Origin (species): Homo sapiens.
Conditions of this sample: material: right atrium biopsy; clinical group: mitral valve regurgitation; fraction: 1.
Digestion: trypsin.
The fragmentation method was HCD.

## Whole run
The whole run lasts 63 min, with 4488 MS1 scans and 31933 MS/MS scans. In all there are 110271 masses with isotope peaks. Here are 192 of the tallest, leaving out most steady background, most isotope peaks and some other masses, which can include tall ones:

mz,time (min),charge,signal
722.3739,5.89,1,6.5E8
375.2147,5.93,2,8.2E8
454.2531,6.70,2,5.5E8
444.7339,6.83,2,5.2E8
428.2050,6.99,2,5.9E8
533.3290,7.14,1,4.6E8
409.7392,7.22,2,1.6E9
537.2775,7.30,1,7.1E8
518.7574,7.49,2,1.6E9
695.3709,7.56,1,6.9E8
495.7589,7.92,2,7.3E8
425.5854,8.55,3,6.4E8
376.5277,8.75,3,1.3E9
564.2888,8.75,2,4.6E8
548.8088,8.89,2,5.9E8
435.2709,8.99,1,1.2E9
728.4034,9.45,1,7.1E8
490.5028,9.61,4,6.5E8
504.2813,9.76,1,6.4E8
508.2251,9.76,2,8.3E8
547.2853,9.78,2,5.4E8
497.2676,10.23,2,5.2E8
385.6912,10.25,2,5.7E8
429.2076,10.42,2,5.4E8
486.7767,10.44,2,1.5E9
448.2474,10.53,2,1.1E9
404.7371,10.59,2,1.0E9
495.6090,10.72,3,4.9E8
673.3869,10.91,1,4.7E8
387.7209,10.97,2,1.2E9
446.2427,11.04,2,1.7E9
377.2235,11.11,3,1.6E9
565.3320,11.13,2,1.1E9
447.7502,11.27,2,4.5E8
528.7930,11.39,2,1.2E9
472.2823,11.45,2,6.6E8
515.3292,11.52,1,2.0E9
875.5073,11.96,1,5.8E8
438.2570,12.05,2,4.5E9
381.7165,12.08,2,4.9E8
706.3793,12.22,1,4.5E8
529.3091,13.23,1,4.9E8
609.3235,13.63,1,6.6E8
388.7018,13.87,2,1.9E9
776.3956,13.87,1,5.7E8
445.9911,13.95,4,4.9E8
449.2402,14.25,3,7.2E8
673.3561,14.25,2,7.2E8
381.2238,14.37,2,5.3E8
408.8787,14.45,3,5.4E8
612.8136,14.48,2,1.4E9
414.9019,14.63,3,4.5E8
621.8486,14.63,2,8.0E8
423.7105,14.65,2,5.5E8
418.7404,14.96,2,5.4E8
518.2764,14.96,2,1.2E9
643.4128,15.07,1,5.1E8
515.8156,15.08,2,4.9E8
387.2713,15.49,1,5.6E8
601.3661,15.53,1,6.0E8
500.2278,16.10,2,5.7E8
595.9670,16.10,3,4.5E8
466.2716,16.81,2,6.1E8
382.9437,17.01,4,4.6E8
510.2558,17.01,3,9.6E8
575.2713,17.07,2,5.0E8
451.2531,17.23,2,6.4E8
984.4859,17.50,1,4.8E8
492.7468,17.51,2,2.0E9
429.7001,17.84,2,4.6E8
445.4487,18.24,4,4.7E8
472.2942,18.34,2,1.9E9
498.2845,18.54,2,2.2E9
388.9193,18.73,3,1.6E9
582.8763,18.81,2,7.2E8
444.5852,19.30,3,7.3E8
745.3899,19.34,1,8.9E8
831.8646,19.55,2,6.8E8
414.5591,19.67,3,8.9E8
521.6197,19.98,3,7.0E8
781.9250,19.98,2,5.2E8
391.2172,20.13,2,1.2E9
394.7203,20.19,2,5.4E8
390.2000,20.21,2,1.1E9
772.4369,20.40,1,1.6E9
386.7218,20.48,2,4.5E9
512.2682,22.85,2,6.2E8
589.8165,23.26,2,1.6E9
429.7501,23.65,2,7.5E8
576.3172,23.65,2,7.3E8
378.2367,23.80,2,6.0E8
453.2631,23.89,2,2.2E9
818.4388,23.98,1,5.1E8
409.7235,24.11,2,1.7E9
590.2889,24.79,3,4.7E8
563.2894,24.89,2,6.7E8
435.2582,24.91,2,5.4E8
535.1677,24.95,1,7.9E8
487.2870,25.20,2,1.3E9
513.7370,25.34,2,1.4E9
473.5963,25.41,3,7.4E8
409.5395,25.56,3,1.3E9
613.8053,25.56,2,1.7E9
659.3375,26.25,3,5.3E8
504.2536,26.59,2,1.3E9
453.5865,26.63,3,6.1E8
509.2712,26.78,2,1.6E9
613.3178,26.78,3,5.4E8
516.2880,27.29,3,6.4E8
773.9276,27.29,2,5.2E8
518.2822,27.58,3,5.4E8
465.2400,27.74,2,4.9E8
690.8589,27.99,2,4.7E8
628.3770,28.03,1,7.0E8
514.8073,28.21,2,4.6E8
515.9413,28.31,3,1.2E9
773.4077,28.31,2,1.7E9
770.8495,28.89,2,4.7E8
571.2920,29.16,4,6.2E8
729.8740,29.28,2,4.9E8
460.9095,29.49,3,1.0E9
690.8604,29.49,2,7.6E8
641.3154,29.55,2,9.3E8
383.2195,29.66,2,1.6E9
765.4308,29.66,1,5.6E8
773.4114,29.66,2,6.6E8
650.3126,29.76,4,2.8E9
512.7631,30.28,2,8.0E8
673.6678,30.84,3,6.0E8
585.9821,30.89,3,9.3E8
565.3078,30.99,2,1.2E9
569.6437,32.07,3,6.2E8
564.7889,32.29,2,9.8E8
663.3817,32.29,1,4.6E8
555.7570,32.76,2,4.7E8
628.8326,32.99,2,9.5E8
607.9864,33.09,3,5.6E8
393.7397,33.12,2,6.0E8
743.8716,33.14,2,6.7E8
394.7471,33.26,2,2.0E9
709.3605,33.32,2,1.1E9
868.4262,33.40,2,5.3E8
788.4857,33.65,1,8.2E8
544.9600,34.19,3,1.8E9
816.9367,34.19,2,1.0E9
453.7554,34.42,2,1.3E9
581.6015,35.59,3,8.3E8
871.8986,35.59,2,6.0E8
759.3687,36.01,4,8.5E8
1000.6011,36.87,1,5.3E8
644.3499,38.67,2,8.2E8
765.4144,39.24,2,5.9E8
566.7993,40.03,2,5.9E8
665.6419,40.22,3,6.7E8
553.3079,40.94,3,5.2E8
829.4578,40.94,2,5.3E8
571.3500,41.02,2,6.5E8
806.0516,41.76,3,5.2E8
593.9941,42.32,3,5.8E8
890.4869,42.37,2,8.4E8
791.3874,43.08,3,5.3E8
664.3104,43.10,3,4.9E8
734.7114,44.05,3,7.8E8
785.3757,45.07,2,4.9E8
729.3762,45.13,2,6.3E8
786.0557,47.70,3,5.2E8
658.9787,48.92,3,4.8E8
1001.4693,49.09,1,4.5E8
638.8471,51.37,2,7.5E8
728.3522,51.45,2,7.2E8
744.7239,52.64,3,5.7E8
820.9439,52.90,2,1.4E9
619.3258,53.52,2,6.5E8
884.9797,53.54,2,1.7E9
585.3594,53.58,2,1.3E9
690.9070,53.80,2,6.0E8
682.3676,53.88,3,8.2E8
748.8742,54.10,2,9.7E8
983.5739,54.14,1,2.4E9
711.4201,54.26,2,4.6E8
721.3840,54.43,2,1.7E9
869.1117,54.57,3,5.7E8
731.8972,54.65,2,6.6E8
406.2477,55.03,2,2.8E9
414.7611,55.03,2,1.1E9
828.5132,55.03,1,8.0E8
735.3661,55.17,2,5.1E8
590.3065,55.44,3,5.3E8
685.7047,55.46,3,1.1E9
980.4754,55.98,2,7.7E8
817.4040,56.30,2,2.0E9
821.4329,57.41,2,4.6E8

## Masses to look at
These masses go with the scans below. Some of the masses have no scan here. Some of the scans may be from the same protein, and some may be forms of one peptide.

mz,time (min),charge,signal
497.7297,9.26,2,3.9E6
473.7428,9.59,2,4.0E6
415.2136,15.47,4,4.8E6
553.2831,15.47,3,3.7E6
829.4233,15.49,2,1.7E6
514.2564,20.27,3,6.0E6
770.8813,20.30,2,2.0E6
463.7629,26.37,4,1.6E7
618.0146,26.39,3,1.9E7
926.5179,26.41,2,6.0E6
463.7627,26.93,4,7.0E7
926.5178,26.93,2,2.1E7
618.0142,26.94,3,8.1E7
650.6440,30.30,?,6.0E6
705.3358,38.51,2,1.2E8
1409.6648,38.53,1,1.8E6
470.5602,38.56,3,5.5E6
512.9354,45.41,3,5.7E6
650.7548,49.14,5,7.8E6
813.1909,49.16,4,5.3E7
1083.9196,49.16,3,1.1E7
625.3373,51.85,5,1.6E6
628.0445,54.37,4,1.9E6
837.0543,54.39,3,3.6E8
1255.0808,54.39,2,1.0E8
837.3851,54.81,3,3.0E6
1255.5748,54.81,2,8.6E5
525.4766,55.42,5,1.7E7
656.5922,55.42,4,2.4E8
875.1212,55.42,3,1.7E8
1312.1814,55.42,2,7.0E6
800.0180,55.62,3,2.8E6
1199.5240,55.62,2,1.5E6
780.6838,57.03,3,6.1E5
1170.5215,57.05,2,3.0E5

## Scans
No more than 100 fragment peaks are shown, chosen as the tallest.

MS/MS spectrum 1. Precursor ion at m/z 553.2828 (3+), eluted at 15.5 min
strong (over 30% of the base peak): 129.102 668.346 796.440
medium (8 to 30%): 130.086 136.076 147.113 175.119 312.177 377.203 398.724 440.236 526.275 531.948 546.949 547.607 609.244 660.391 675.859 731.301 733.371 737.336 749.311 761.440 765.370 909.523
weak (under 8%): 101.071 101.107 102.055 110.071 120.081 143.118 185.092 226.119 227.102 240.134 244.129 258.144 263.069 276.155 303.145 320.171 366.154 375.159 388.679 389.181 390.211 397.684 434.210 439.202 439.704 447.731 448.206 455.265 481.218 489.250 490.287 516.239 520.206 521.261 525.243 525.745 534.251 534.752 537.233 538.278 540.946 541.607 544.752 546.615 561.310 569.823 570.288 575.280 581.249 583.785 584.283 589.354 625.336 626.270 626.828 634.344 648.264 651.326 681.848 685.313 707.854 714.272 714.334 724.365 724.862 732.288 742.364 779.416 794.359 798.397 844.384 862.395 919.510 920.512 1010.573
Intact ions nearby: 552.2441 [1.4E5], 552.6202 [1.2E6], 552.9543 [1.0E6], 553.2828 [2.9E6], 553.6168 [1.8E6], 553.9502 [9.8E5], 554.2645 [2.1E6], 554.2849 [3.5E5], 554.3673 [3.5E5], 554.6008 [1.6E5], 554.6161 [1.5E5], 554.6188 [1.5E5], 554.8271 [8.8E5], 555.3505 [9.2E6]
Peak annotations: 668.346 y5, 796.440 y6, 733.371 y12-64^2, 175.119 y1, 765.370 y12^2, 547.607 prec-17^3, 675.859 y11-64^2, 531.948 prec-64^3, 398.724 y6^2, 440.236 y3, 749.311 b6, 312.177 y2, 909.523 y7, 731.301 b6-18, 110.071 imm. H, 1010.573 y8, 862.395 b7, 244.129 b2, 707.854 y11^2, 102.055 imm. E, 732.288 b6-17, 226.119 b2-18, 561.310 y9-17^2, 779.416 y6-17, 648.264 b5, 634.344 y10^2, 455.265 y7^2, 375.159 b6^2, 390.211 y6-17^2, 685.313 b6-64, 366.154 b6-18^2, 101.071 imm. Q, 544.752 b9-17^2, 798.397 b7-64, 227.102 b2-17, 625.336 y10-18^2, 742.364 b12^2, 520.206 b4, 101.107 a1, 569.823 y9^2, 844.384 b7-18, 263.069 internal-N[Deamidated]M[Oxidation]
What it could be: {"KN[Deamidated]M[Oxidation]EQTIKDLQHR": "99%"}

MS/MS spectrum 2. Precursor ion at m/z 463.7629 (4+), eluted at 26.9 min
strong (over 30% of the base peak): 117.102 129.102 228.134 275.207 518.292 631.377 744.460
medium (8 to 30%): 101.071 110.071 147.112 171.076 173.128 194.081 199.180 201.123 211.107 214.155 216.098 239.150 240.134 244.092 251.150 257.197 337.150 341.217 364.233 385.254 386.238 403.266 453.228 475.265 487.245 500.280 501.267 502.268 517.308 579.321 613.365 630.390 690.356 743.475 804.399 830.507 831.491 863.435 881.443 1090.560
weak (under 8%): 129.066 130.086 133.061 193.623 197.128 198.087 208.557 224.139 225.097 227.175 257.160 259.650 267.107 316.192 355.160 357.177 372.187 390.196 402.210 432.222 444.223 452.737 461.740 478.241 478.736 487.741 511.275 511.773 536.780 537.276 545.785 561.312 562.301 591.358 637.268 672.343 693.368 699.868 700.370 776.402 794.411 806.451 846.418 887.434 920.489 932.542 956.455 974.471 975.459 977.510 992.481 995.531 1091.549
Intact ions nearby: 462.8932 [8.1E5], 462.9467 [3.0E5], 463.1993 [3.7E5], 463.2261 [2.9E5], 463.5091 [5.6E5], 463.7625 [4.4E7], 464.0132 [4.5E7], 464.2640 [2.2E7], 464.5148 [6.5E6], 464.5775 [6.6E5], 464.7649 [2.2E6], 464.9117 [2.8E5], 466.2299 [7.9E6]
Peak annotations: 518.292 y4, 631.377 y5, 129.102 y1-18, 228.134 b2, 275.207 y2, 744.460 y6, 403.266 y3, 831.491 y7, 110.071 imm. H, 211.107 b2-17, 386.238 y3-17, 199.180 internal-LL-28, 147.112 y1, 385.254 y3-18, 500.280 y4-18, 216.098 internal-SQ, 173.128 internal-SL-28, 201.123 internal-SL, 364.233 internal-LLH, 244.092 internal-N[Deamidated]Q, 502.268 b9-18^2, 101.071 imm. Q, 1090.560 b10-18, 341.217 b3, 251.150 internal-LH, 501.267 y4-17, 257.197 y2-18, 130.086 y1-17, 316.192 y5^2, 198.087 internal-SQ-18, 259.650 y4^2, 511.773 b9^2 M+1, 225.097 internal-HS, 357.177 internal-IN[Deamidated]Q, 920.489 b8, 1091.549 b10-17, 372.187 internal-N[Deamidated]QK, 699.868 y12^2, 932.542 y8, 511.275 b9^2, 257.160 internal-QK, 591.358 b5, 227.175 internal-LL, 193.623 y3-17^2, 545.785 b10-18^2, 806.451 b7
What it could be: {"VQLLHSQNTSLIN[Deamidated]QKK": "98%"}

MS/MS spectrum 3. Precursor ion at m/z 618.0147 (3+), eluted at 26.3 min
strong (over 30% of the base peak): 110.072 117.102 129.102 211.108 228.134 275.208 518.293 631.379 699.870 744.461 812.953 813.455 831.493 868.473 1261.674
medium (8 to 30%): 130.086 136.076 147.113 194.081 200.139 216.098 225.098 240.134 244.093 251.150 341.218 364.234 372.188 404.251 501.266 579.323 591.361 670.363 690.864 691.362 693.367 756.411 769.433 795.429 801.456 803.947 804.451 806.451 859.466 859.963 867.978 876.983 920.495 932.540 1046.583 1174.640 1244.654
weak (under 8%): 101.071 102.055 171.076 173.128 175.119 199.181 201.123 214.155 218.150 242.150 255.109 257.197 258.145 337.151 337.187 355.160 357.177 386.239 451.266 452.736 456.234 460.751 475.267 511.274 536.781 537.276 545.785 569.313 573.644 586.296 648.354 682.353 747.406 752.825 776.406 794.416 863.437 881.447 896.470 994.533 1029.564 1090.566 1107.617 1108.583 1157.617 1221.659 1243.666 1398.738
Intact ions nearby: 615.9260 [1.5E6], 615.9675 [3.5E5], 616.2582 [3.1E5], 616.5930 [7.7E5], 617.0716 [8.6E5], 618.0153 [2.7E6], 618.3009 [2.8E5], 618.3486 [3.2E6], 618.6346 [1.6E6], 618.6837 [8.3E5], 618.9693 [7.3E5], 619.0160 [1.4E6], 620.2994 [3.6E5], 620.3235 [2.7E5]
Same neutral mass as scan 2, in a different charge state. A modification may sit on another residue here, which would move the fragments between the two sites. The peaks in common include scan 2's y1, y2, y4, y5, y6, y7, y8 and y12^2.
Peak annotations: 228.134 b2, 129.102 y1-18, 813.455 y14^2 M+1, 812.953 y14^2, 831.493 y7, 699.870 y12^2, 631.379 y5, 518.293 y4, 868.473 y15-17^2, 110.072 imm. H, 744.461 y6, 1261.674 y11, 211.108 b2-17, 275.208 y2, 147.113 y1, 364.234 internal-LLH, 341.218 b3, 691.362 y12-17^2, 756.411 y13^2, 1046.583 y9, 804.451 y14-18^2 M+1, 932.540 y8, 690.864 y12-18^2, 130.086 y1-17, 251.150 internal-LH, 876.983 y15^2, 867.978 y15-18^2, 803.947 y14-18^2, 920.495 b8, 244.093 internal-NQ[Deamidated], 1174.640 y10, 404.251 y3, 200.139 a2, 1244.654 y11-17, 225.098 internal-HS, 591.361 b5, 806.451 b7, 216.098 internal-SQ, 372.188 internal-NQ[Deamidated]K, 501.266 y4-17, 1090.566 b10-18, 747.406 y13-18^2, 173.128 internal-SL-28, 101.071 imm. Q, 545.785 b10-18^2, 242.150 internal-QL, 386.239 y3-18, 357.177 internal-INQ[Deamidated], 1108.583 b10, 1157.617 y10-17, 257.197 y2-18, 511.274 b9^2, 258.145 internal-Q[Deamidated]K, 460.751 b8^2, 451.266 internal-LLHS, 1398.738 y12, 1243.666 y11-18, 1221.659 b11, 201.123 internal-SL, 214.155 internal-QL-28, 1029.564 y9-17
What it could be: {"VQLLHSQNTSLINQ[Deamidated]KK": "95%"}

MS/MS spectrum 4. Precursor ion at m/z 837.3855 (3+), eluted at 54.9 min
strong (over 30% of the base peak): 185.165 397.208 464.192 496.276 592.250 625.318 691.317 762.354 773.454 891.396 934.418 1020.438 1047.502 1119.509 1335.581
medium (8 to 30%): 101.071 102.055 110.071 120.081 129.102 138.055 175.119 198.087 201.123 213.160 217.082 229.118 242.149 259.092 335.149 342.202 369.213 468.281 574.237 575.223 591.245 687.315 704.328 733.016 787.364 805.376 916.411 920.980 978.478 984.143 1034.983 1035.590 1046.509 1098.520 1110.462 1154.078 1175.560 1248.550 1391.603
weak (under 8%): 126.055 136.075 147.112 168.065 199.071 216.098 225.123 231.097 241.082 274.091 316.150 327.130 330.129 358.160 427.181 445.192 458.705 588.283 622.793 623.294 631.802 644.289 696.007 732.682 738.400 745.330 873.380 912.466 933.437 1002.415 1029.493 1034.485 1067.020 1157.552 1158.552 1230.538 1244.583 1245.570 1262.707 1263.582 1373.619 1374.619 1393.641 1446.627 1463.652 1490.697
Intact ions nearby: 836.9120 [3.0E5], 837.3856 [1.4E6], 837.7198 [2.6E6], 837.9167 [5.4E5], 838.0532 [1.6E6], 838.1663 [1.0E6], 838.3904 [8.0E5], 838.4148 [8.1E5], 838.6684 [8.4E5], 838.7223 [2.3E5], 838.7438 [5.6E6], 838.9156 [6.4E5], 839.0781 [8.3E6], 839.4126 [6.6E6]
Peak annotations: 1020.438 y8, 592.250 y4, 762.354 y6, 934.418 b8, 691.317 y5, 891.396 y7, 1119.509 y9, 1335.581 y11, 1047.502 b9, 464.192 y3, 335.149 y2, 229.118 internal-DL, 1175.560 b10, 175.119 y1, 704.328 b6, 805.376 b7, 101.071 imm. Q, 102.055 imm. E, 1248.550 y10, 242.149 internal-LQ, 787.364 b7-18, 217.082 internal-ES, 575.223 y4-17, 574.237 y4-18, 259.092 internal-EE, 591.245 b5, 198.087 internal-QS-18, 201.123 internal-DL-28, 916.411 b8-18, 631.802 b11^2, 1029.493 b9-18, 316.150 internal-SDL, 231.097 internal-TQ[Deamidated], 458.705 b8-18^2, 873.380 y7-18, 623.294 b11-18^2 M+1, 1490.697 b13, 1374.619 b12-17, 622.793 b11-18^2, 358.160 internal-EVE, 216.098 internal-QS, 199.071 internal-ES-18, 1158.552 b10-18 M+1, 1373.619 b12-18, 1157.552 b10-18, 330.129 internal-EEA, 241.082 internal-EE-18, 745.330 y6-17, 1446.627 y12-17, 588.283 b10^2, 1244.583 b11-18, 1245.570 b11-17, 1230.538 y10-18, 1463.652 y12, 445.192 internal-ESDL
What it could be: {"KMESDLTQ[Deamidated]LQSEVEEAVQEC[Carbamidomethyl]R": "99%"}

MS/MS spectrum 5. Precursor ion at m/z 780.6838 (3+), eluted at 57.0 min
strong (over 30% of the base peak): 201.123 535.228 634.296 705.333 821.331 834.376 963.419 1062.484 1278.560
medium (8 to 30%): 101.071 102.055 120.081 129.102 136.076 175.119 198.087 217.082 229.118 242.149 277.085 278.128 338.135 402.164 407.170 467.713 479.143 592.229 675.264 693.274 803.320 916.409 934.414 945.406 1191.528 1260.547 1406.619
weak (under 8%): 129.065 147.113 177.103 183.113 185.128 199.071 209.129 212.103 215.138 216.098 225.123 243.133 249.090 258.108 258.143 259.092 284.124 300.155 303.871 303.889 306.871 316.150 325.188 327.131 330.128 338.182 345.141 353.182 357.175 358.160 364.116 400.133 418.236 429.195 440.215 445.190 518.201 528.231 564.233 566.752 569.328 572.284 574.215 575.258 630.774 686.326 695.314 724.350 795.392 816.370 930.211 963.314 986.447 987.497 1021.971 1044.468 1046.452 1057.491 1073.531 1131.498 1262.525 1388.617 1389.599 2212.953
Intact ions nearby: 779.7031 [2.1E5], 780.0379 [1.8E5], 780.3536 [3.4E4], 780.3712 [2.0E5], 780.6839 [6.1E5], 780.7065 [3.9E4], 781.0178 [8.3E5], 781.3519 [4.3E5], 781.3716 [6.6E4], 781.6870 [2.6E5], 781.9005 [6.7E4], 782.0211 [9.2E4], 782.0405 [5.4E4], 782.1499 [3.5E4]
Peak annotations: 963.419 y8, 1062.484 b9, 1278.560 b11, 834.376 y7, 705.333 y6, 821.331 b7, 634.296 y5, 535.228 y4, 201.123 internal-DL-28, 229.118 internal-DL, 592.229 b5, 1191.528 y10, 278.128 y2, 101.071 imm. Q, 242.149 internal-QL, 934.414 b8, 803.320 b7-18, 479.143 b4, 277.085 b2, 407.170 y3, 693.274 b6, 175.119 y1, 102.055 imm. E, 217.082 internal-ES, 675.264 b6-18, 916.409 b8-18, 1260.547 b11-18, 945.406 y8-18, 198.087 internal-QS-18, 1406.619 y12, 199.071 internal-ES-18, 259.092 internal-EE, 300.155 internal-EAV, 249.090 a2, 1389.599 y12-17, 518.201 y4-17, 1044.468 b9-18, 816.370 y7-18, 316.150 internal-SDL, 258.108 internal-QE, 1388.617 y12-18, 564.233 a5, 216.098 internal-QS, 445.190 internal-ESDL, 330.128 internal-EEA, 364.116 b3, 215.138 internal-LT, 574.215 b5-18, 345.141 internal-QSE, 1131.498 b10-18, 528.231 b5-64, 327.131 internal-QSE-18, 357.175 internal-VQE, 429.195 internal-VEEA, 358.160 internal-EVE, 630.774 y11-18^2
What it could be: {"M[Oxidation]ESDLTQLQSEVEEAVQECR": "99%"}

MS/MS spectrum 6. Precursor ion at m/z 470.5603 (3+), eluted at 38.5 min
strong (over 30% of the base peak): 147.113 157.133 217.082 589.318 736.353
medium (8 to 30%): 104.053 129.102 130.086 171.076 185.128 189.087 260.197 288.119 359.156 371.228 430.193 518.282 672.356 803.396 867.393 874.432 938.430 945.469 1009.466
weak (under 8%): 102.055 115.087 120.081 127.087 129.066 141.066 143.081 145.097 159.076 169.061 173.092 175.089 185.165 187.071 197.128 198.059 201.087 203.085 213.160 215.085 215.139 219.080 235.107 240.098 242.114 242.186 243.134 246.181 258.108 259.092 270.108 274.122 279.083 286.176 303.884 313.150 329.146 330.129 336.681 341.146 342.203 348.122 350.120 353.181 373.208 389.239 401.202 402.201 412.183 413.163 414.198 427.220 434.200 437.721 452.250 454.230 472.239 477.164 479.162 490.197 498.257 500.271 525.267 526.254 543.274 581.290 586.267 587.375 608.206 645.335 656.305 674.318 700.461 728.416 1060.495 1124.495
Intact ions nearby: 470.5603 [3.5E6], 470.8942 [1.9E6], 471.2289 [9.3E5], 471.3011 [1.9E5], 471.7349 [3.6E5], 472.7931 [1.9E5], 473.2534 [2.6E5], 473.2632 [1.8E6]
Peak annotations: 157.133 a2, 217.082 internal-TD, 589.318 y5, 147.113 y1, 736.353 y6, 288.119 internal-TDA, 867.393 y7, 185.128 b2, 803.396 y7-64, 672.356 y6-64, 104.053 imm. M, 129.102 y1-18, 260.197 y2, 938.430 y8, 874.432 y8-64, 130.086 y1-17, 189.087 internal-TD-28, 359.156 internal-TDAA, 945.469 y9-64, 518.282 y4, 1009.466 y9, 371.228 y3-18, 330.129 internal-AEE, 389.239 y3, 258.108 internal-DAA, 525.267 b6-18, 201.087 internal-AE, 373.208 a4, 543.274 b6, 477.164 internal-M[Oxidation]AEE, 187.071 internal-DA, 434.200 y7^2, 270.108 internal-TDA-18, 159.076 internal-DA-28, 656.305 b7-18, 472.239 b5, 500.271 y4-18, 219.080 internal-M[Oxidation]A, 1060.495 y10-64, 402.201 y7-64^2, 215.139 internal-IT, 348.122 internal-M[Oxidation]AE, 279.083 internal-MM[Oxidation], 259.092 internal-EE, 1124.495 y10, 401.202 b4, 143.081 internal-AA, 242.186 y2-18, 479.162 internal-MM[Oxidation]AE, 454.230 b5-18, 350.120 internal-AMM[Oxidation], 102.055 imm. E, 274.122 internal-AAM, 173.092 internal-AE-28, 674.318 b7, 286.176 b3, 175.089 internal-AM-28, 203.085 internal-AM, 243.134 internal-EL, 115.087 internal-AA-28, 197.128 internal-IT-18
What it could be: {"AITDAAMM[Oxidation]AEELK": "99%"}

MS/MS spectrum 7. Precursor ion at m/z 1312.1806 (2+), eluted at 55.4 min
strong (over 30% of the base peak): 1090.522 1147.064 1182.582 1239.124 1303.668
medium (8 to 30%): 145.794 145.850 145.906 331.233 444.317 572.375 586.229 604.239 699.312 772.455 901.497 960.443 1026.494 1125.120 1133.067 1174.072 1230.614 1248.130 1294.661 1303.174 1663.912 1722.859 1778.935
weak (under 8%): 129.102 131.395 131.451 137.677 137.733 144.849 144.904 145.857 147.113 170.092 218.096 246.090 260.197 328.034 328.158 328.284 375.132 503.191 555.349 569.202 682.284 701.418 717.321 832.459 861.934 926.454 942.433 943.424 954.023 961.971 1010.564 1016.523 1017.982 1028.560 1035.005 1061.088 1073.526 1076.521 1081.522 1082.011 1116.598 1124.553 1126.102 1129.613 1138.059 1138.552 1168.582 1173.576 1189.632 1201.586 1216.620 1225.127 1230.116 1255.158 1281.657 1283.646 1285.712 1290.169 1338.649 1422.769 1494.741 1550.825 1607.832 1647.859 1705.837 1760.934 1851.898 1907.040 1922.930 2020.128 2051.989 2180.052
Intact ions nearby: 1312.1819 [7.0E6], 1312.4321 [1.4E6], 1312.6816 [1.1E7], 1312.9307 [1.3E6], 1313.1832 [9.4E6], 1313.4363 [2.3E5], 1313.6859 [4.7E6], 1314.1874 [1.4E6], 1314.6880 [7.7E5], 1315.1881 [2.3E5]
Peak annotations: 1303.668 prec-17^2, 1182.582 b20^2, 1239.124 b21^2, 1147.064 b19^2, 1090.522 b18^2, 1303.174 prec-18^2, 960.443 b8, 901.497 y8, 1663.912 y14, 1174.072 b20-17^2, 1722.859 b14, 1230.614 b21-17^2, 572.375 y5, 772.455 y7, 1778.935 y15, 331.233 y3, 444.317 y4, 1125.120 y19^2, 586.229 b5-18, 604.239 b5, 1026.494 b17^2, 699.312 b6-18, 1422.769 y12, 1138.552 b19-17^2, 1907.040 y16, 1082.011 b18-17^2, 246.090 b2, 375.132 b3, 1285.712 y11, 1189.632 y20^2, 1061.088 y18^2, 954.023 y16^2, 2051.989 b17, 701.418 y6, 1116.598 y19-17^2, 1073.526 b9, 1550.825 y13, 1173.576 b20-18^2, 1016.523 y9, 1201.586 b10, 1338.649 b11, 717.321 b6, 1851.898 b15, 861.934 b14^2, 1129.613 y10, 503.191 b4, 1230.116 b21-18^2, 1494.741 b12, 1760.934 y15-18, 1010.564 y17^2, 1081.522 b18-18^2, 1255.158 y21^2, 1607.832 b13, 147.113 y1, 961.971 b16^2, 943.424 b8-17, 1138.059 b19-18^2, 218.096 a2, 555.349 y5-17, 260.197 y2, 129.102 y1-18, 2180.052 b18, 926.454 b15^2, 942.433 b8-18, 1705.837 b14-17, 1017.982 b17-17^2, 1922.930 b16, 832.459 y14^2, 2020.128 y17
What it could be: {"NMEQTIKDLQHRLDEAEQIALK": "99%"}

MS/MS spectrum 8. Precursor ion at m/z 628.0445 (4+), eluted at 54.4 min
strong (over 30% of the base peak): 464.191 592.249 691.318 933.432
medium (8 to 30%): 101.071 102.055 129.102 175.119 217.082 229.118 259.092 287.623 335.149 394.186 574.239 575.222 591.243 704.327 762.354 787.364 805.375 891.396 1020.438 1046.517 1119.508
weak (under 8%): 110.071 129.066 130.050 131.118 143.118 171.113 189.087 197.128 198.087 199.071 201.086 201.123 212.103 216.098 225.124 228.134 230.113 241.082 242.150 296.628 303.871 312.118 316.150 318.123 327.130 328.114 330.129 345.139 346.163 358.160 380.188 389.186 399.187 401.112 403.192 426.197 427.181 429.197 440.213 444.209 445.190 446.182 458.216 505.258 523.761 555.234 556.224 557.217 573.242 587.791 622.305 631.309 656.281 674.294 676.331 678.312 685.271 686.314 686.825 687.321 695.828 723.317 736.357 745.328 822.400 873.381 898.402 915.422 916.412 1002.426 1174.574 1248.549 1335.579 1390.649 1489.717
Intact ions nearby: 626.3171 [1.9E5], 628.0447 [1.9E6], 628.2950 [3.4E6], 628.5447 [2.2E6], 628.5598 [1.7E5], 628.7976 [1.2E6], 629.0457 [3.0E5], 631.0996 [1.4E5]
Against scan 4, this peptide measures about 0.99 Da lighter. Shared peaks include that scan's y4, y5, y6, y7, y8, y9, y10 and y11. Shifted by that mass, divided by the ion's charge: that scan's b8 to 933.432, b9 to 1046.517, b10 to 1174.574, b10^2 to 587.791, b11^2 to 631.309.
Peak annotations: 592.249 y4, 691.318 y5, 933.432 b8, 464.191 y3, 762.354 y6, 704.327 b6, 335.149 y2, 891.396 y7, 1020.438 y8, 102.055 imm. E, 101.071 imm. Q, 591.243 b5, 575.222 y4-17, 787.364 b7-18, 1046.517 b9, 805.375 b7, 574.239 y4-18, 394.186 b7-18^2, 217.082 internal-ES, 229.118 internal-DL, 175.119 y1, 259.092 internal-EE, 287.623 y4-18^2, 1119.508 y9, 915.422 b8-18, 242.150 internal-QL, 723.317 y12-18^2, 1335.579 y11, 316.150 internal-SDL, 458.216 b8-18^2, 1390.649 b12, 230.113 internal-TQ, 687.321 b12-17^2, 1174.574 b10, 241.082 internal-EE-18, 346.163 y5^2, 686.825 b12-18^2, 358.160 internal-EVE, 916.412 b8-17, 212.103 internal-TQ-18, 201.123 internal-DL-28, 327.130 internal-QSE-18, 745.328 y6-17, 345.139 internal-QSE, 445.190 internal-ESDL, 199.071 internal-ES-18, 622.305 b11-18^2, 523.761 b9^2, 631.309 b11^2, 143.118 internal-AV-28, 1002.426 y8-18, 330.129 internal-EEA, 198.087 internal-QS-18, 318.123 y2-17, 296.628 y4^2, 389.186 b3, 228.134 internal-VQ, 403.192 b7^2, 686.314 b6-18, 1248.549 y10, 873.381 y7-18, 189.087 internal-ES-28, 312.118 internal-EEA-18, 216.098 internal-QS, 446.182 y3-18, 736.357 b13-18^2, 444.209 internal-QSEV, 676.331 a6, 695.828 b12^2, 674.294 y5-17, 201.086 internal-EA, 587.791 b10^2, 171.113 internal-AV, 1489.717 b13, 429.197 internal-VEEA
What it could be: {"KMESDLTQLQSEVEEAVQEC[Carbamidomethyl]R": "99%"}

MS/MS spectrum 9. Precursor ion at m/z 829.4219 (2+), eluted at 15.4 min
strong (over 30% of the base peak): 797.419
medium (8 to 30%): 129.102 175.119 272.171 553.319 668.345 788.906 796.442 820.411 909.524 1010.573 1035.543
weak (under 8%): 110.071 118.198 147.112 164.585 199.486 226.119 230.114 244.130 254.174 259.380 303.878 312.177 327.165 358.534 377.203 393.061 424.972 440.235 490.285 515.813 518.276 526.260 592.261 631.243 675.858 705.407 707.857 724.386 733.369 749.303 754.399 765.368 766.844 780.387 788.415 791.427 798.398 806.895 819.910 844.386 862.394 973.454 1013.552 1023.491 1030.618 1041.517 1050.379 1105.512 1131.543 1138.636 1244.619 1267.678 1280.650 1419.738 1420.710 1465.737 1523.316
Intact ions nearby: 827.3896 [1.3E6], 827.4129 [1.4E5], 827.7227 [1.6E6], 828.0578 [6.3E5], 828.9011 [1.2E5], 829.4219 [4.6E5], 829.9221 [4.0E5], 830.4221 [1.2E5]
Same neutral mass as scan 1, in a different charge state and at about the same time. The peaks in common include scan 1's y2, y3, y5, y6, y7, y8, y11^2 and y12^2.
Peak annotations: 797.419 prec-64^2, 553.319 y4, 796.442 y6, 820.411 prec-18^2, 175.119 y1, 1010.573 y8, 668.345 y5, 909.524 y7, 1138.636 y9, 675.858 y11-64^2, 707.857 y11^2, 733.369 y12-64^2, 765.368 y12^2, 312.177 y2, 1105.512 b9, 973.454 b8-17, 440.235 y3, 798.398 b7-64, 1041.517 b9-64, 1267.678 y10, 862.394 b7, 110.071 imm. H, 230.114 internal-QT, 1465.737 y12-64, 327.165 b3-64, 226.119 b2-18, 844.386 b7-18, 749.303 b6, 244.130 b2, 631.243 b5-17
What it could be: {"KN[Deamidated]M[Oxidation]EQTIKDLQHR": "99%"}

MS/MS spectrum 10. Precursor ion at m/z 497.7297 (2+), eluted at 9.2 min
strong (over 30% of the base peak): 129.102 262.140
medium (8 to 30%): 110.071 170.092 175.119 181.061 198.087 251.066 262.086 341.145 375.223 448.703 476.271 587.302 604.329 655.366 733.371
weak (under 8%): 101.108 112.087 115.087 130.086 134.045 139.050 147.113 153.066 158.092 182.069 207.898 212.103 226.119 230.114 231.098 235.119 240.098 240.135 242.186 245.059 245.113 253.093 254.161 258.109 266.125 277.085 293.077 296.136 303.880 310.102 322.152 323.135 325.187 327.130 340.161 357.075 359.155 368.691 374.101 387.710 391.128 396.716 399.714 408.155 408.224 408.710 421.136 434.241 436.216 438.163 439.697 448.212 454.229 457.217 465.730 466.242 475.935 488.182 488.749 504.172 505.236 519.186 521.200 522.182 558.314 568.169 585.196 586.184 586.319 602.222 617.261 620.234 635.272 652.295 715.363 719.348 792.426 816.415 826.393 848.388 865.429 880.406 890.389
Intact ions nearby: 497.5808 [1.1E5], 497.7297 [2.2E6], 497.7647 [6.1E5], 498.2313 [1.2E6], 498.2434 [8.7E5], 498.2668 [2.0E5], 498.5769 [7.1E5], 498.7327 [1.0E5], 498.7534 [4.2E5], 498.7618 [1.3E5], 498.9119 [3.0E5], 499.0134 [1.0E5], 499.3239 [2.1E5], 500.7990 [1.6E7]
Peak annotations: 262.140 y2, 262.086 b2, 733.371 y6, 604.329 y5, 476.271 y4, 341.145 internal-EQT-18, 198.087 b2-64, 587.302 y5-17, 375.223 y3, 715.363 y6-18, 245.113 y2-17, 134.045 y1, 391.128 b3, 602.222 b5-18, 327.130 b3-64, 586.319 y5-18, 245.059 b2-17, 359.155 internal-EQT, 620.234 b5, 519.186 b4, 880.406 y7, 374.101 b3-17, 101.108 imm. K, 465.730 prec-64^2
What it could be: {"NM[Oxidation]EQTIKD": "99%"}

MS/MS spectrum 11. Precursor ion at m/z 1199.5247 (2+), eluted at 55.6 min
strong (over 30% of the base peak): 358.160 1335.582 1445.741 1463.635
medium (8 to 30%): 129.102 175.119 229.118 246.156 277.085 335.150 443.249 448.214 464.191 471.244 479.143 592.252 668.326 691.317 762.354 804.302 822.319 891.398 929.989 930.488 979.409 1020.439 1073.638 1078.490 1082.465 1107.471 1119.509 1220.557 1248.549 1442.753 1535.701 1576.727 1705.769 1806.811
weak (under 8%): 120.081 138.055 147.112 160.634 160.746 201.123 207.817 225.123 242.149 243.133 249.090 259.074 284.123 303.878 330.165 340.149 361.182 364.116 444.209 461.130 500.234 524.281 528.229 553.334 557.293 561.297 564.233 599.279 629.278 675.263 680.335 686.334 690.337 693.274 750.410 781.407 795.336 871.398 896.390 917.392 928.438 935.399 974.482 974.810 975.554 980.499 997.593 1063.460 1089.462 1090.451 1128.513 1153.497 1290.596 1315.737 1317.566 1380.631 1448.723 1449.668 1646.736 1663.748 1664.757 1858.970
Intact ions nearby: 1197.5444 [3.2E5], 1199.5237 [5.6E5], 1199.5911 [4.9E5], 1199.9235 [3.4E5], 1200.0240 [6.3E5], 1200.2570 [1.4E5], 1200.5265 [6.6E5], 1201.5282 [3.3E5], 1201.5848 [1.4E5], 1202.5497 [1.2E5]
Against scan 5, the neutral mass is about 58.01 Da heavier. The peaks in common include scan 5's b2, b3, b4, b6 and y1.
Peak annotations: 1335.582 y11, 358.160 internal-EVE, 1463.635 y12, 592.252 y4, 1020.439 y8, 479.143 b4, 1576.727 y13, 1119.509 y9, 762.354 y6, 891.398 y7, 277.085 b2, 1248.549 y10, 229.118 internal-DL, 691.317 y5, 175.119 y1, 464.191 y3, 1705.769 y14, 335.150 y2, 804.302 b7-18, 822.319 b7, 444.209 internal-QSEV, 243.133 internal-Q[Deamidated]L, 917.392 b8-18, 675.263 b6-18, 1063.460 b9, 935.399 b8, 201.123 internal-DL-28, 528.229 b5-64, 242.149 internal-LQ, 693.274 b6, 871.398 b8-64, 1317.566 y11-18, 364.116 b3, 249.090 a2, 461.130 b4-18, 259.074 b2-18, 330.165 internal-DLT, 340.149 internal-EVE-18, 629.278 b6-64
What it could be: {"M[Oxidation]ESDLTQ[Deamidated]LQSEVEEAVQEC[Carbamidomethyl]R": "99%"}

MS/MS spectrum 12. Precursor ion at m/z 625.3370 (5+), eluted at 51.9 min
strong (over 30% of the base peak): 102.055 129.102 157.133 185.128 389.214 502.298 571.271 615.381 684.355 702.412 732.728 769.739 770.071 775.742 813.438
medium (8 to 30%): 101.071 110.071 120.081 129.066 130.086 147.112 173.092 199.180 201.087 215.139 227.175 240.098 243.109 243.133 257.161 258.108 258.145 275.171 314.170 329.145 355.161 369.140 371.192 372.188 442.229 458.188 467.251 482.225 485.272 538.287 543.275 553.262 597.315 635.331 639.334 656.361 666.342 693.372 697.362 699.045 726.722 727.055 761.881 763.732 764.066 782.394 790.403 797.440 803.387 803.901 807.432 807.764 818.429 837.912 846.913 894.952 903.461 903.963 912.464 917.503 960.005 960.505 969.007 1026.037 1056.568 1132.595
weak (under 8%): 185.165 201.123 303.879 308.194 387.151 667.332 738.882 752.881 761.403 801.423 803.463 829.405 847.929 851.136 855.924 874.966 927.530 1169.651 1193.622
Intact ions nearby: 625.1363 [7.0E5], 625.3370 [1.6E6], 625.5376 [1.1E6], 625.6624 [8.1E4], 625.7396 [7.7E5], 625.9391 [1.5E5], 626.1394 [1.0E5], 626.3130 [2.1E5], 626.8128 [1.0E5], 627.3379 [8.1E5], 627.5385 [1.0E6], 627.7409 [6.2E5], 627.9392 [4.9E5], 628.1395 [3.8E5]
Peak annotations: 775.742 y20^3, 571.271 b5, 502.298 y4, 684.355 b6, 615.381 y5, 389.214 y3, 732.728 y19^3, 702.412 y6, 185.128 b2, 813.438 y21^3, 129.102 y1-18, 102.055 imm. E, 157.133 a2, 258.108 internal-EQ, 110.071 imm. H, 369.140 internal-EQE-18, 240.098 internal-EQ-18, 258.145 y2-17, 1132.595 y10, 699.045 y18^3, 314.170 b3, 243.133 internal-EL, 442.229 b4, 147.112 y1, 201.087 internal-AE, 275.171 y2, 372.188 y3-17, 329.145 internal-AEQ, 199.180 internal-LI-28, 458.188 internal-AEQE, 797.440 b7, 656.361 a6, 917.503 y8, 215.139 internal-EL-28, 635.331 y11^2, 666.342 b6-18, 101.071 imm. Q, 243.109 internal-QN, 371.192 internal-QEL, 553.262 b5-18, 543.275 a5, 130.086 y1-17, 257.161 y2-18, 227.175 internal-LI, 173.092 internal-AE-28, 485.272 y4-17, 851.136 y22^3, 387.151 internal-EQE, 667.332 b6-17, 308.194 y5^2, 803.463 y7, 201.123 internal-SL
What it could be: {"LAEQELIETSERVQLLHSQNTSLINQK as its M+1 isotope": "99%"}

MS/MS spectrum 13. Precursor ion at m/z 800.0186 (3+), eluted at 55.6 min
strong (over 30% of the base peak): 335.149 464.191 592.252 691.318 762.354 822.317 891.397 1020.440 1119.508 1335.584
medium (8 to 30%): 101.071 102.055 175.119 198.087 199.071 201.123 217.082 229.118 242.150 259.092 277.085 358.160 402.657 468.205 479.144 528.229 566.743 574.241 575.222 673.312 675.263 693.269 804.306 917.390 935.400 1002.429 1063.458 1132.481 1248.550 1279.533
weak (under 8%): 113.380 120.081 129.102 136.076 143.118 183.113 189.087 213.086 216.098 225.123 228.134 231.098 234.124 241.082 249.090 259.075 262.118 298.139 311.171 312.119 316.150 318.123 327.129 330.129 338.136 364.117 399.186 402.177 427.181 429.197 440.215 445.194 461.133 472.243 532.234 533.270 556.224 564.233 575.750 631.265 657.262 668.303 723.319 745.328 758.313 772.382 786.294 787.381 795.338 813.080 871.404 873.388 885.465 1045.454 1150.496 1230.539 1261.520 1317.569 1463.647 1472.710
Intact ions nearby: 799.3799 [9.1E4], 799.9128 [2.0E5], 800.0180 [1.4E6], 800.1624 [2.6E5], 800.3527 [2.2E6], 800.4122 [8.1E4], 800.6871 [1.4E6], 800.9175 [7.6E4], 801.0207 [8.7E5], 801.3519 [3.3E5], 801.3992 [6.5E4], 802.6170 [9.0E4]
The same neutral mass as scan 11, in a different charge state and at about the same time. The peaks in common include that scan's y5, y6, y7, y8, y9, y10, y11 and y12.
Peak annotations: 1020.440 y8, 592.252 y4, 762.354 y6, 691.318 y5, 891.397 y7, 822.317 b7, 1119.508 y9, 464.191 y3, 335.149 y2, 1335.584 y11, 804.306 b7-18, 673.312 y5-18, 102.055 imm. E, 935.400 b8, 229.118 internal-DL, 175.119 y1, 479.144 b4, 217.082 internal-ES, 1063.458 b9, 242.150 internal-LQ, 1248.550 y10, 277.085 b2, 675.263 b6-18, 917.390 b8-18, 101.071 imm. Q, 358.160 internal-EVE, 693.269 b6, 259.092 internal-EE, 198.087 internal-QS-18, 1002.429 y8-18, 201.123 internal-DL-28, 575.222 y4-17, 1279.533 b11, 574.241 y4-18, 199.071 internal-ES-18, 1132.481 b10-18, 528.229 b5-64, 873.388 y7-18, 1261.520 b11-18, 316.150 internal-SDL, 445.194 internal-ESDL, 241.082 internal-EE-18, 1045.454 b9-18, 318.123 y2-17, 364.117 b3, 249.090 a2, 330.129 internal-EEA, 228.134 internal-VQ, 871.404 b8-64, 745.328 y6-17, 723.319 y12-18^2, 1150.496 b10, 312.119 internal-EEA-18, 259.075 b2-18, 1317.569 y11-18, 231.098 internal-TQ[Deamidated], 216.098 internal-QS, 1463.647 y12, 1230.539 y10-18, 213.086 b2-64, 461.133 b4-18, 189.087 internal-ES-28, 429.197 internal-VEEA, 298.139 internal-SDL-18
What it could be: {"M[Oxidation]ESDLTQ[Deamidated]LQSEVEEAVQEC[Carbamidomethyl]R": "99%"}

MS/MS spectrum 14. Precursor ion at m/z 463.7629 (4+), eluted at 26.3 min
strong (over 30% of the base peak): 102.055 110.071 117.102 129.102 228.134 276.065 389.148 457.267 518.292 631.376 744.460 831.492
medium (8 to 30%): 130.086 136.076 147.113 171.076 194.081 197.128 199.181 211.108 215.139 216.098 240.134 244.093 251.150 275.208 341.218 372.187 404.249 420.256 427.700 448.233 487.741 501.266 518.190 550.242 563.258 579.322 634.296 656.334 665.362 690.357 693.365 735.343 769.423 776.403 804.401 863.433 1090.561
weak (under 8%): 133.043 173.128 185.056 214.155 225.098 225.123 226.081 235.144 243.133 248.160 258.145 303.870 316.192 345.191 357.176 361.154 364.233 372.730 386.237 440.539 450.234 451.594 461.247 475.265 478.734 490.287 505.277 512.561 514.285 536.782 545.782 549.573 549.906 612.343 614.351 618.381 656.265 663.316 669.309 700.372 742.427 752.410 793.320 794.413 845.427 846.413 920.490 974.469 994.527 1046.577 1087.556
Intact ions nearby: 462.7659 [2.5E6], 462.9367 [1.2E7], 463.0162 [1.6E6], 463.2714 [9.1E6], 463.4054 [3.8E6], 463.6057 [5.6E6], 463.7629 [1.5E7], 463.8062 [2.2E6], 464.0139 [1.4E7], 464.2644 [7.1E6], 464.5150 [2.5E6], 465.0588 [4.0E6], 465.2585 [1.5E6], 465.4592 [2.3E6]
Same precursor as scan 2. A modification may sit on another residue here, which would move the fragments between the two sites. Shared peaks include scan 2's b8, y1, y2, y4, y5, y5^2, y6 and y7.
Peak annotations: 129.102 y1-18, 631.376 y5, 518.292 y4, 110.071 imm. H, 228.134 b2, 744.460 y6, 831.492 y7, 275.208 y2, 130.086 y1-17, 147.113 y1, 211.108 b2-17, 501.266 y4-17, 404.249 y3, 372.187 internal-NQ[Deamidated]K, 1090.561 b10-18, 341.218 b3, 386.237 y3-18, 357.176 internal-INQ[Deamidated], 364.233 internal-LLH, 1046.577 y9, 614.351 y5-17, 545.782 b10-18^2, 372.730 y6^2, 920.490 b8, 316.192 y5^2
What it could be: {"VQLLHSQNTSLINQ[Deamidated]KK": "98%"}

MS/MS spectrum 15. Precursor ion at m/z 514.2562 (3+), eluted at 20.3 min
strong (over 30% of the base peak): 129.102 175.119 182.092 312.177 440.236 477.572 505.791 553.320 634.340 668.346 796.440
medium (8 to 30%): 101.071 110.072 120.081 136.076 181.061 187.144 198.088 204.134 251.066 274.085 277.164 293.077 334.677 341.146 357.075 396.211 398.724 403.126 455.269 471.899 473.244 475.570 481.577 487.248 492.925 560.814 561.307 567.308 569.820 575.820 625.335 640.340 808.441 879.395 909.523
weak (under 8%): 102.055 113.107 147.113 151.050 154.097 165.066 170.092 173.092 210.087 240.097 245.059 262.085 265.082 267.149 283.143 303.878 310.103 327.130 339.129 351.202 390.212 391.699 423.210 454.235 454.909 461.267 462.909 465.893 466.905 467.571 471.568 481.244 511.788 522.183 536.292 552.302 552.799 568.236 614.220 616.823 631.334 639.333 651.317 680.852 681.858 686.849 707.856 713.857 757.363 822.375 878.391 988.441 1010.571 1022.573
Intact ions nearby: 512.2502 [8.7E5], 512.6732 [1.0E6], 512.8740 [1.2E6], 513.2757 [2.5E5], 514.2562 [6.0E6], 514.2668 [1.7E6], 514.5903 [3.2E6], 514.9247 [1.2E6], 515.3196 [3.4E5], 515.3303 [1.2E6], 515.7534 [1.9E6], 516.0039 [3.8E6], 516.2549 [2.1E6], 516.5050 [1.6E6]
Compared with scan 1, this peptide measures about 117.08 Da lighter. Recurring here: scan 1's y5, y6, y6^2, y7, y7^2, y8, y9^2 and y10^2. Shifted by that mass: scan 1's b4 to 403.126 (b3 here).
Peak annotations: 668.346 y5, 553.320 y4, 796.440 y6, 440.236 y3, 175.119 y1, 505.791 y8^2, 312.177 y2, 634.340 y10^2, 561.307 y9-17^2, 398.724 y6^2, 277.164 y4^2, 625.335 y10-18^2, 569.820 y9^2, 560.814 y9-18^2, 274.085 b2, 334.677 y5^2, 455.269 y7^2, 110.072 imm. H, 403.126 b3, 909.523 y7, 101.071 imm. Q, 1010.571 y8, 423.210 y3-17, 651.317 y5-17, 102.055 imm. E, 390.212 y6-17^2, 536.292 y4-17, 614.220 b5-18, 988.441 b8
What it could be: {"[Formyl]-NMEQTIKDLQHR": "85%"}

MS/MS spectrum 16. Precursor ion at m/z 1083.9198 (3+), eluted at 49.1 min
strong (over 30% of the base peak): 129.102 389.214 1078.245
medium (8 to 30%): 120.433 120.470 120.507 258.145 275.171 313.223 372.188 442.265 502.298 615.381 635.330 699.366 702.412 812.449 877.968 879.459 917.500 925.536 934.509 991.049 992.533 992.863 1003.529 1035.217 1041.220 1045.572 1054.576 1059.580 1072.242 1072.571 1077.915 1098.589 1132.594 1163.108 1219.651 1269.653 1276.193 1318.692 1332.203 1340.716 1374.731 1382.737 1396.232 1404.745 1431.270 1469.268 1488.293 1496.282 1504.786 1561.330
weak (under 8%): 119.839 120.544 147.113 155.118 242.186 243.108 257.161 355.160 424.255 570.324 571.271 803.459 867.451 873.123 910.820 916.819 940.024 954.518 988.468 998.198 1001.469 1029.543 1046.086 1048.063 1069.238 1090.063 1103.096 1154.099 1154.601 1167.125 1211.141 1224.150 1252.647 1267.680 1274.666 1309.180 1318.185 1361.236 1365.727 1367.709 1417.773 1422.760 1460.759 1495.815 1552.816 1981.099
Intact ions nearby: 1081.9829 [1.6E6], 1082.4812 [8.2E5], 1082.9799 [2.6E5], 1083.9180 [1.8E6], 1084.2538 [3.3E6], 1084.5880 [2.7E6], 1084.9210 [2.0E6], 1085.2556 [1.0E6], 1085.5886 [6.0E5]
Peak annotations: 1078.245 prec-17^3, 129.102 y1-18, 389.214 y3, 1504.786 y26^2, 1132.594 y10, 1431.270 b25^2, 1276.193 y22^2, 1163.108 y20^2, 1219.651 y21^2, 1059.580 b18^2, 1077.915 prec-18^3, 1269.653 y11, 1340.716 y23^2, 502.298 y4, 812.449 b7, 1098.589 y19^2, 991.049 b17^2, 1404.745 y24^2, 925.536 b8, 1374.731 b24^2, 1041.220 y27^3, 934.509 b16^2, 1561.330 y27^2, 1003.529 y26^3, 917.500 y8, 442.265 b4, 258.145 y2-17, 372.188 y3-17, 1469.268 y25^2, 699.366 b6, 1045.572 y9, 275.171 y2, 1396.232 y24-17^2, 1488.293 b26^2, 635.330 y11^2, 1054.576 b9, 1332.203 y23-17^2, 1496.282 y26-17^2, 702.412 y6, 877.968 b15^2, 1318.692 b23^2 M+1, 313.223 b3, 615.381 y5, 1382.737 y12, 1154.601 y20-17^2, 242.186 b2, 570.324 b5, 1103.096 b19^2, 1048.063 y18^2, 257.161 y2-18, 243.108 internal-QN, 1167.125 b20^2, 1422.760 b25-17^2, 1211.141 y21-17^2, 147.113 y1, 1552.816 y27-17^2, 803.459 y7, 1224.150 b21^2, 940.024 y16^2, 1309.180 b23-18^2, 1460.759 y25-17^2, 1495.815 y13, 424.255 b4-18, 1981.099 b17, 1274.666 b22^2, 1267.680 y22-17^2, 1318.185 b23^2, 1154.099 y20-18^2
What it could be: {"KLAEQELIETSERVQLLHSQNTSLINQK": "99%"}

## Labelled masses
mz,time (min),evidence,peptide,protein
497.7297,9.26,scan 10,NM[Oxidation]EQTIKD,MYH6 (or a close relative)
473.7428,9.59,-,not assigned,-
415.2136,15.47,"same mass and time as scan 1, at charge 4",KN[Deamidated]M[Oxidation]EQTIKDLQHR,MYH6 (or a close relative)
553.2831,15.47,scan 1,KN[Deamidated]M[Oxidation]EQTIKDLQHR,MYH6 (or a close relative)
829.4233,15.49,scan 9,KN[Deamidated]M[Oxidation]EQTIKDLQHR,MYH6 (or a close relative)
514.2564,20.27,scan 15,[Formyl]-NMEQTIKDLQHR,MYH6 (or a close relative)
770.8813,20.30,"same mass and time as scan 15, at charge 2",[Formyl]-NMEQTIKDLQHR,MYH6 (or a close relative)
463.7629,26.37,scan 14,VQLLHSQNTSLINQ[Deamidated]KK,MYH6 (or a close relative)
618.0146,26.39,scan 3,VQLLHSQNTSLINQ[Deamidated]KK,MYH6 (or a close relative)
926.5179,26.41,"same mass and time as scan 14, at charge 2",VQLLHSQNTSLINQ[Deamidated]KK,MYH6 (or a close relative)
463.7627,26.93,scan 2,VQLLHSQNTSLIN[Deamidated]QKK,MYH6 (or a close relative)
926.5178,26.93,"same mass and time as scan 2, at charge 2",VQLLHSQNTSLIN[Deamidated]QKK,MYH6 (or a close relative)
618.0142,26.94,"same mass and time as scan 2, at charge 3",VQLLHSQNTSLIN[Deamidated]QKK,MYH6 (or a close relative)
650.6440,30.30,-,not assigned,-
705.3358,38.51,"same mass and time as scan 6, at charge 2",AITDAAMM[Oxidation]AEELK,MYH6 (or a close relative)
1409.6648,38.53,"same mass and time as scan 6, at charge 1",AITDAAMM[Oxidation]AEELK,MYH6 (or a close relative)
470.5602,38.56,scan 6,AITDAAMM[Oxidation]AEELK,MYH6 (or a close relative)
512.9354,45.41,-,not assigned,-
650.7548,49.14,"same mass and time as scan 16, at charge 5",KLAEQELIETSERVQLLHSQNTSLINQK,MYH6 (or a close relative)
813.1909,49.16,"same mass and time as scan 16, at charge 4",KLAEQELIETSERVQLLHSQNTSLINQK,MYH6 (or a close relative)
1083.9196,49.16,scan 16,KLAEQELIETSERVQLLHSQNTSLINQK,MYH6 (or a close relative)
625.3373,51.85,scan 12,LAEQELIETSERVQLLHSQNTSLINQK as its M+1 isotope,MYH6 (or a close relative)
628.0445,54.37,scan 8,KMESDLTQLQSEVEEAVQEC[Carbamidomethyl]R,MYH6
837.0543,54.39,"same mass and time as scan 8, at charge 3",KMESDLTQLQSEVEEAVQEC[Carbamidomethyl]R,MYH6
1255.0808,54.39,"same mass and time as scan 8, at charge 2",KMESDLTQLQSEVEEAVQEC[Carbamidomethyl]R,MYH6
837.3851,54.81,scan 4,KMESDLTQ[Deamidated]LQSEVEEAVQEC[Carbamidomethyl]R,MYH6
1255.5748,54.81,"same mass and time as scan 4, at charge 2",KMESDLTQ[Deamidated]LQSEVEEAVQEC[Carbamidomethyl]R,MYH6
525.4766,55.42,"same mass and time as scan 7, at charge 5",NMEQTIKDLQHRLDEAEQIALK,MYH6 (or a close relative)
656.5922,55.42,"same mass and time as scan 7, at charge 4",NMEQTIKDLQHRLDEAEQIALK,MYH6 (or a close relative)
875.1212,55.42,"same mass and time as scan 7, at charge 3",NMEQTIKDLQHRLDEAEQIALK,MYH6 (or a close relative)
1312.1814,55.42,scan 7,NMEQTIKDLQHRLDEAEQIALK,MYH6 (or a close relative)
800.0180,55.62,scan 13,M[Oxidation]ESDLTQ[Deamidated]LQSEVEEAVQEC[Carbamidomethyl]R,MYH6
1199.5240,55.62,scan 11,M[Oxidation]ESDLTQ[Deamidated]LQSEVEEAVQEC[Carbamidomethyl]R,MYH6
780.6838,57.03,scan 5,M[Oxidation]ESDLTQLQSEVEEAVQECR,MYH6
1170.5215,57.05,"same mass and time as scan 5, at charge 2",M[Oxidation]ESDLTQLQSEVEEAVQECR,MYH6

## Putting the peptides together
- Scans 1, 2, 3, 4, 5, 6, 7, 8, 9, 10, 11, 12, 13, 14, 15 and 16: 10 peptides of Myosin-6 (MYH6, P13533). These scans cover residues 1702-1751, 1760-1772 and 1786-1808 of its 1939 residues. 8 of the peptides could also come from a close relative.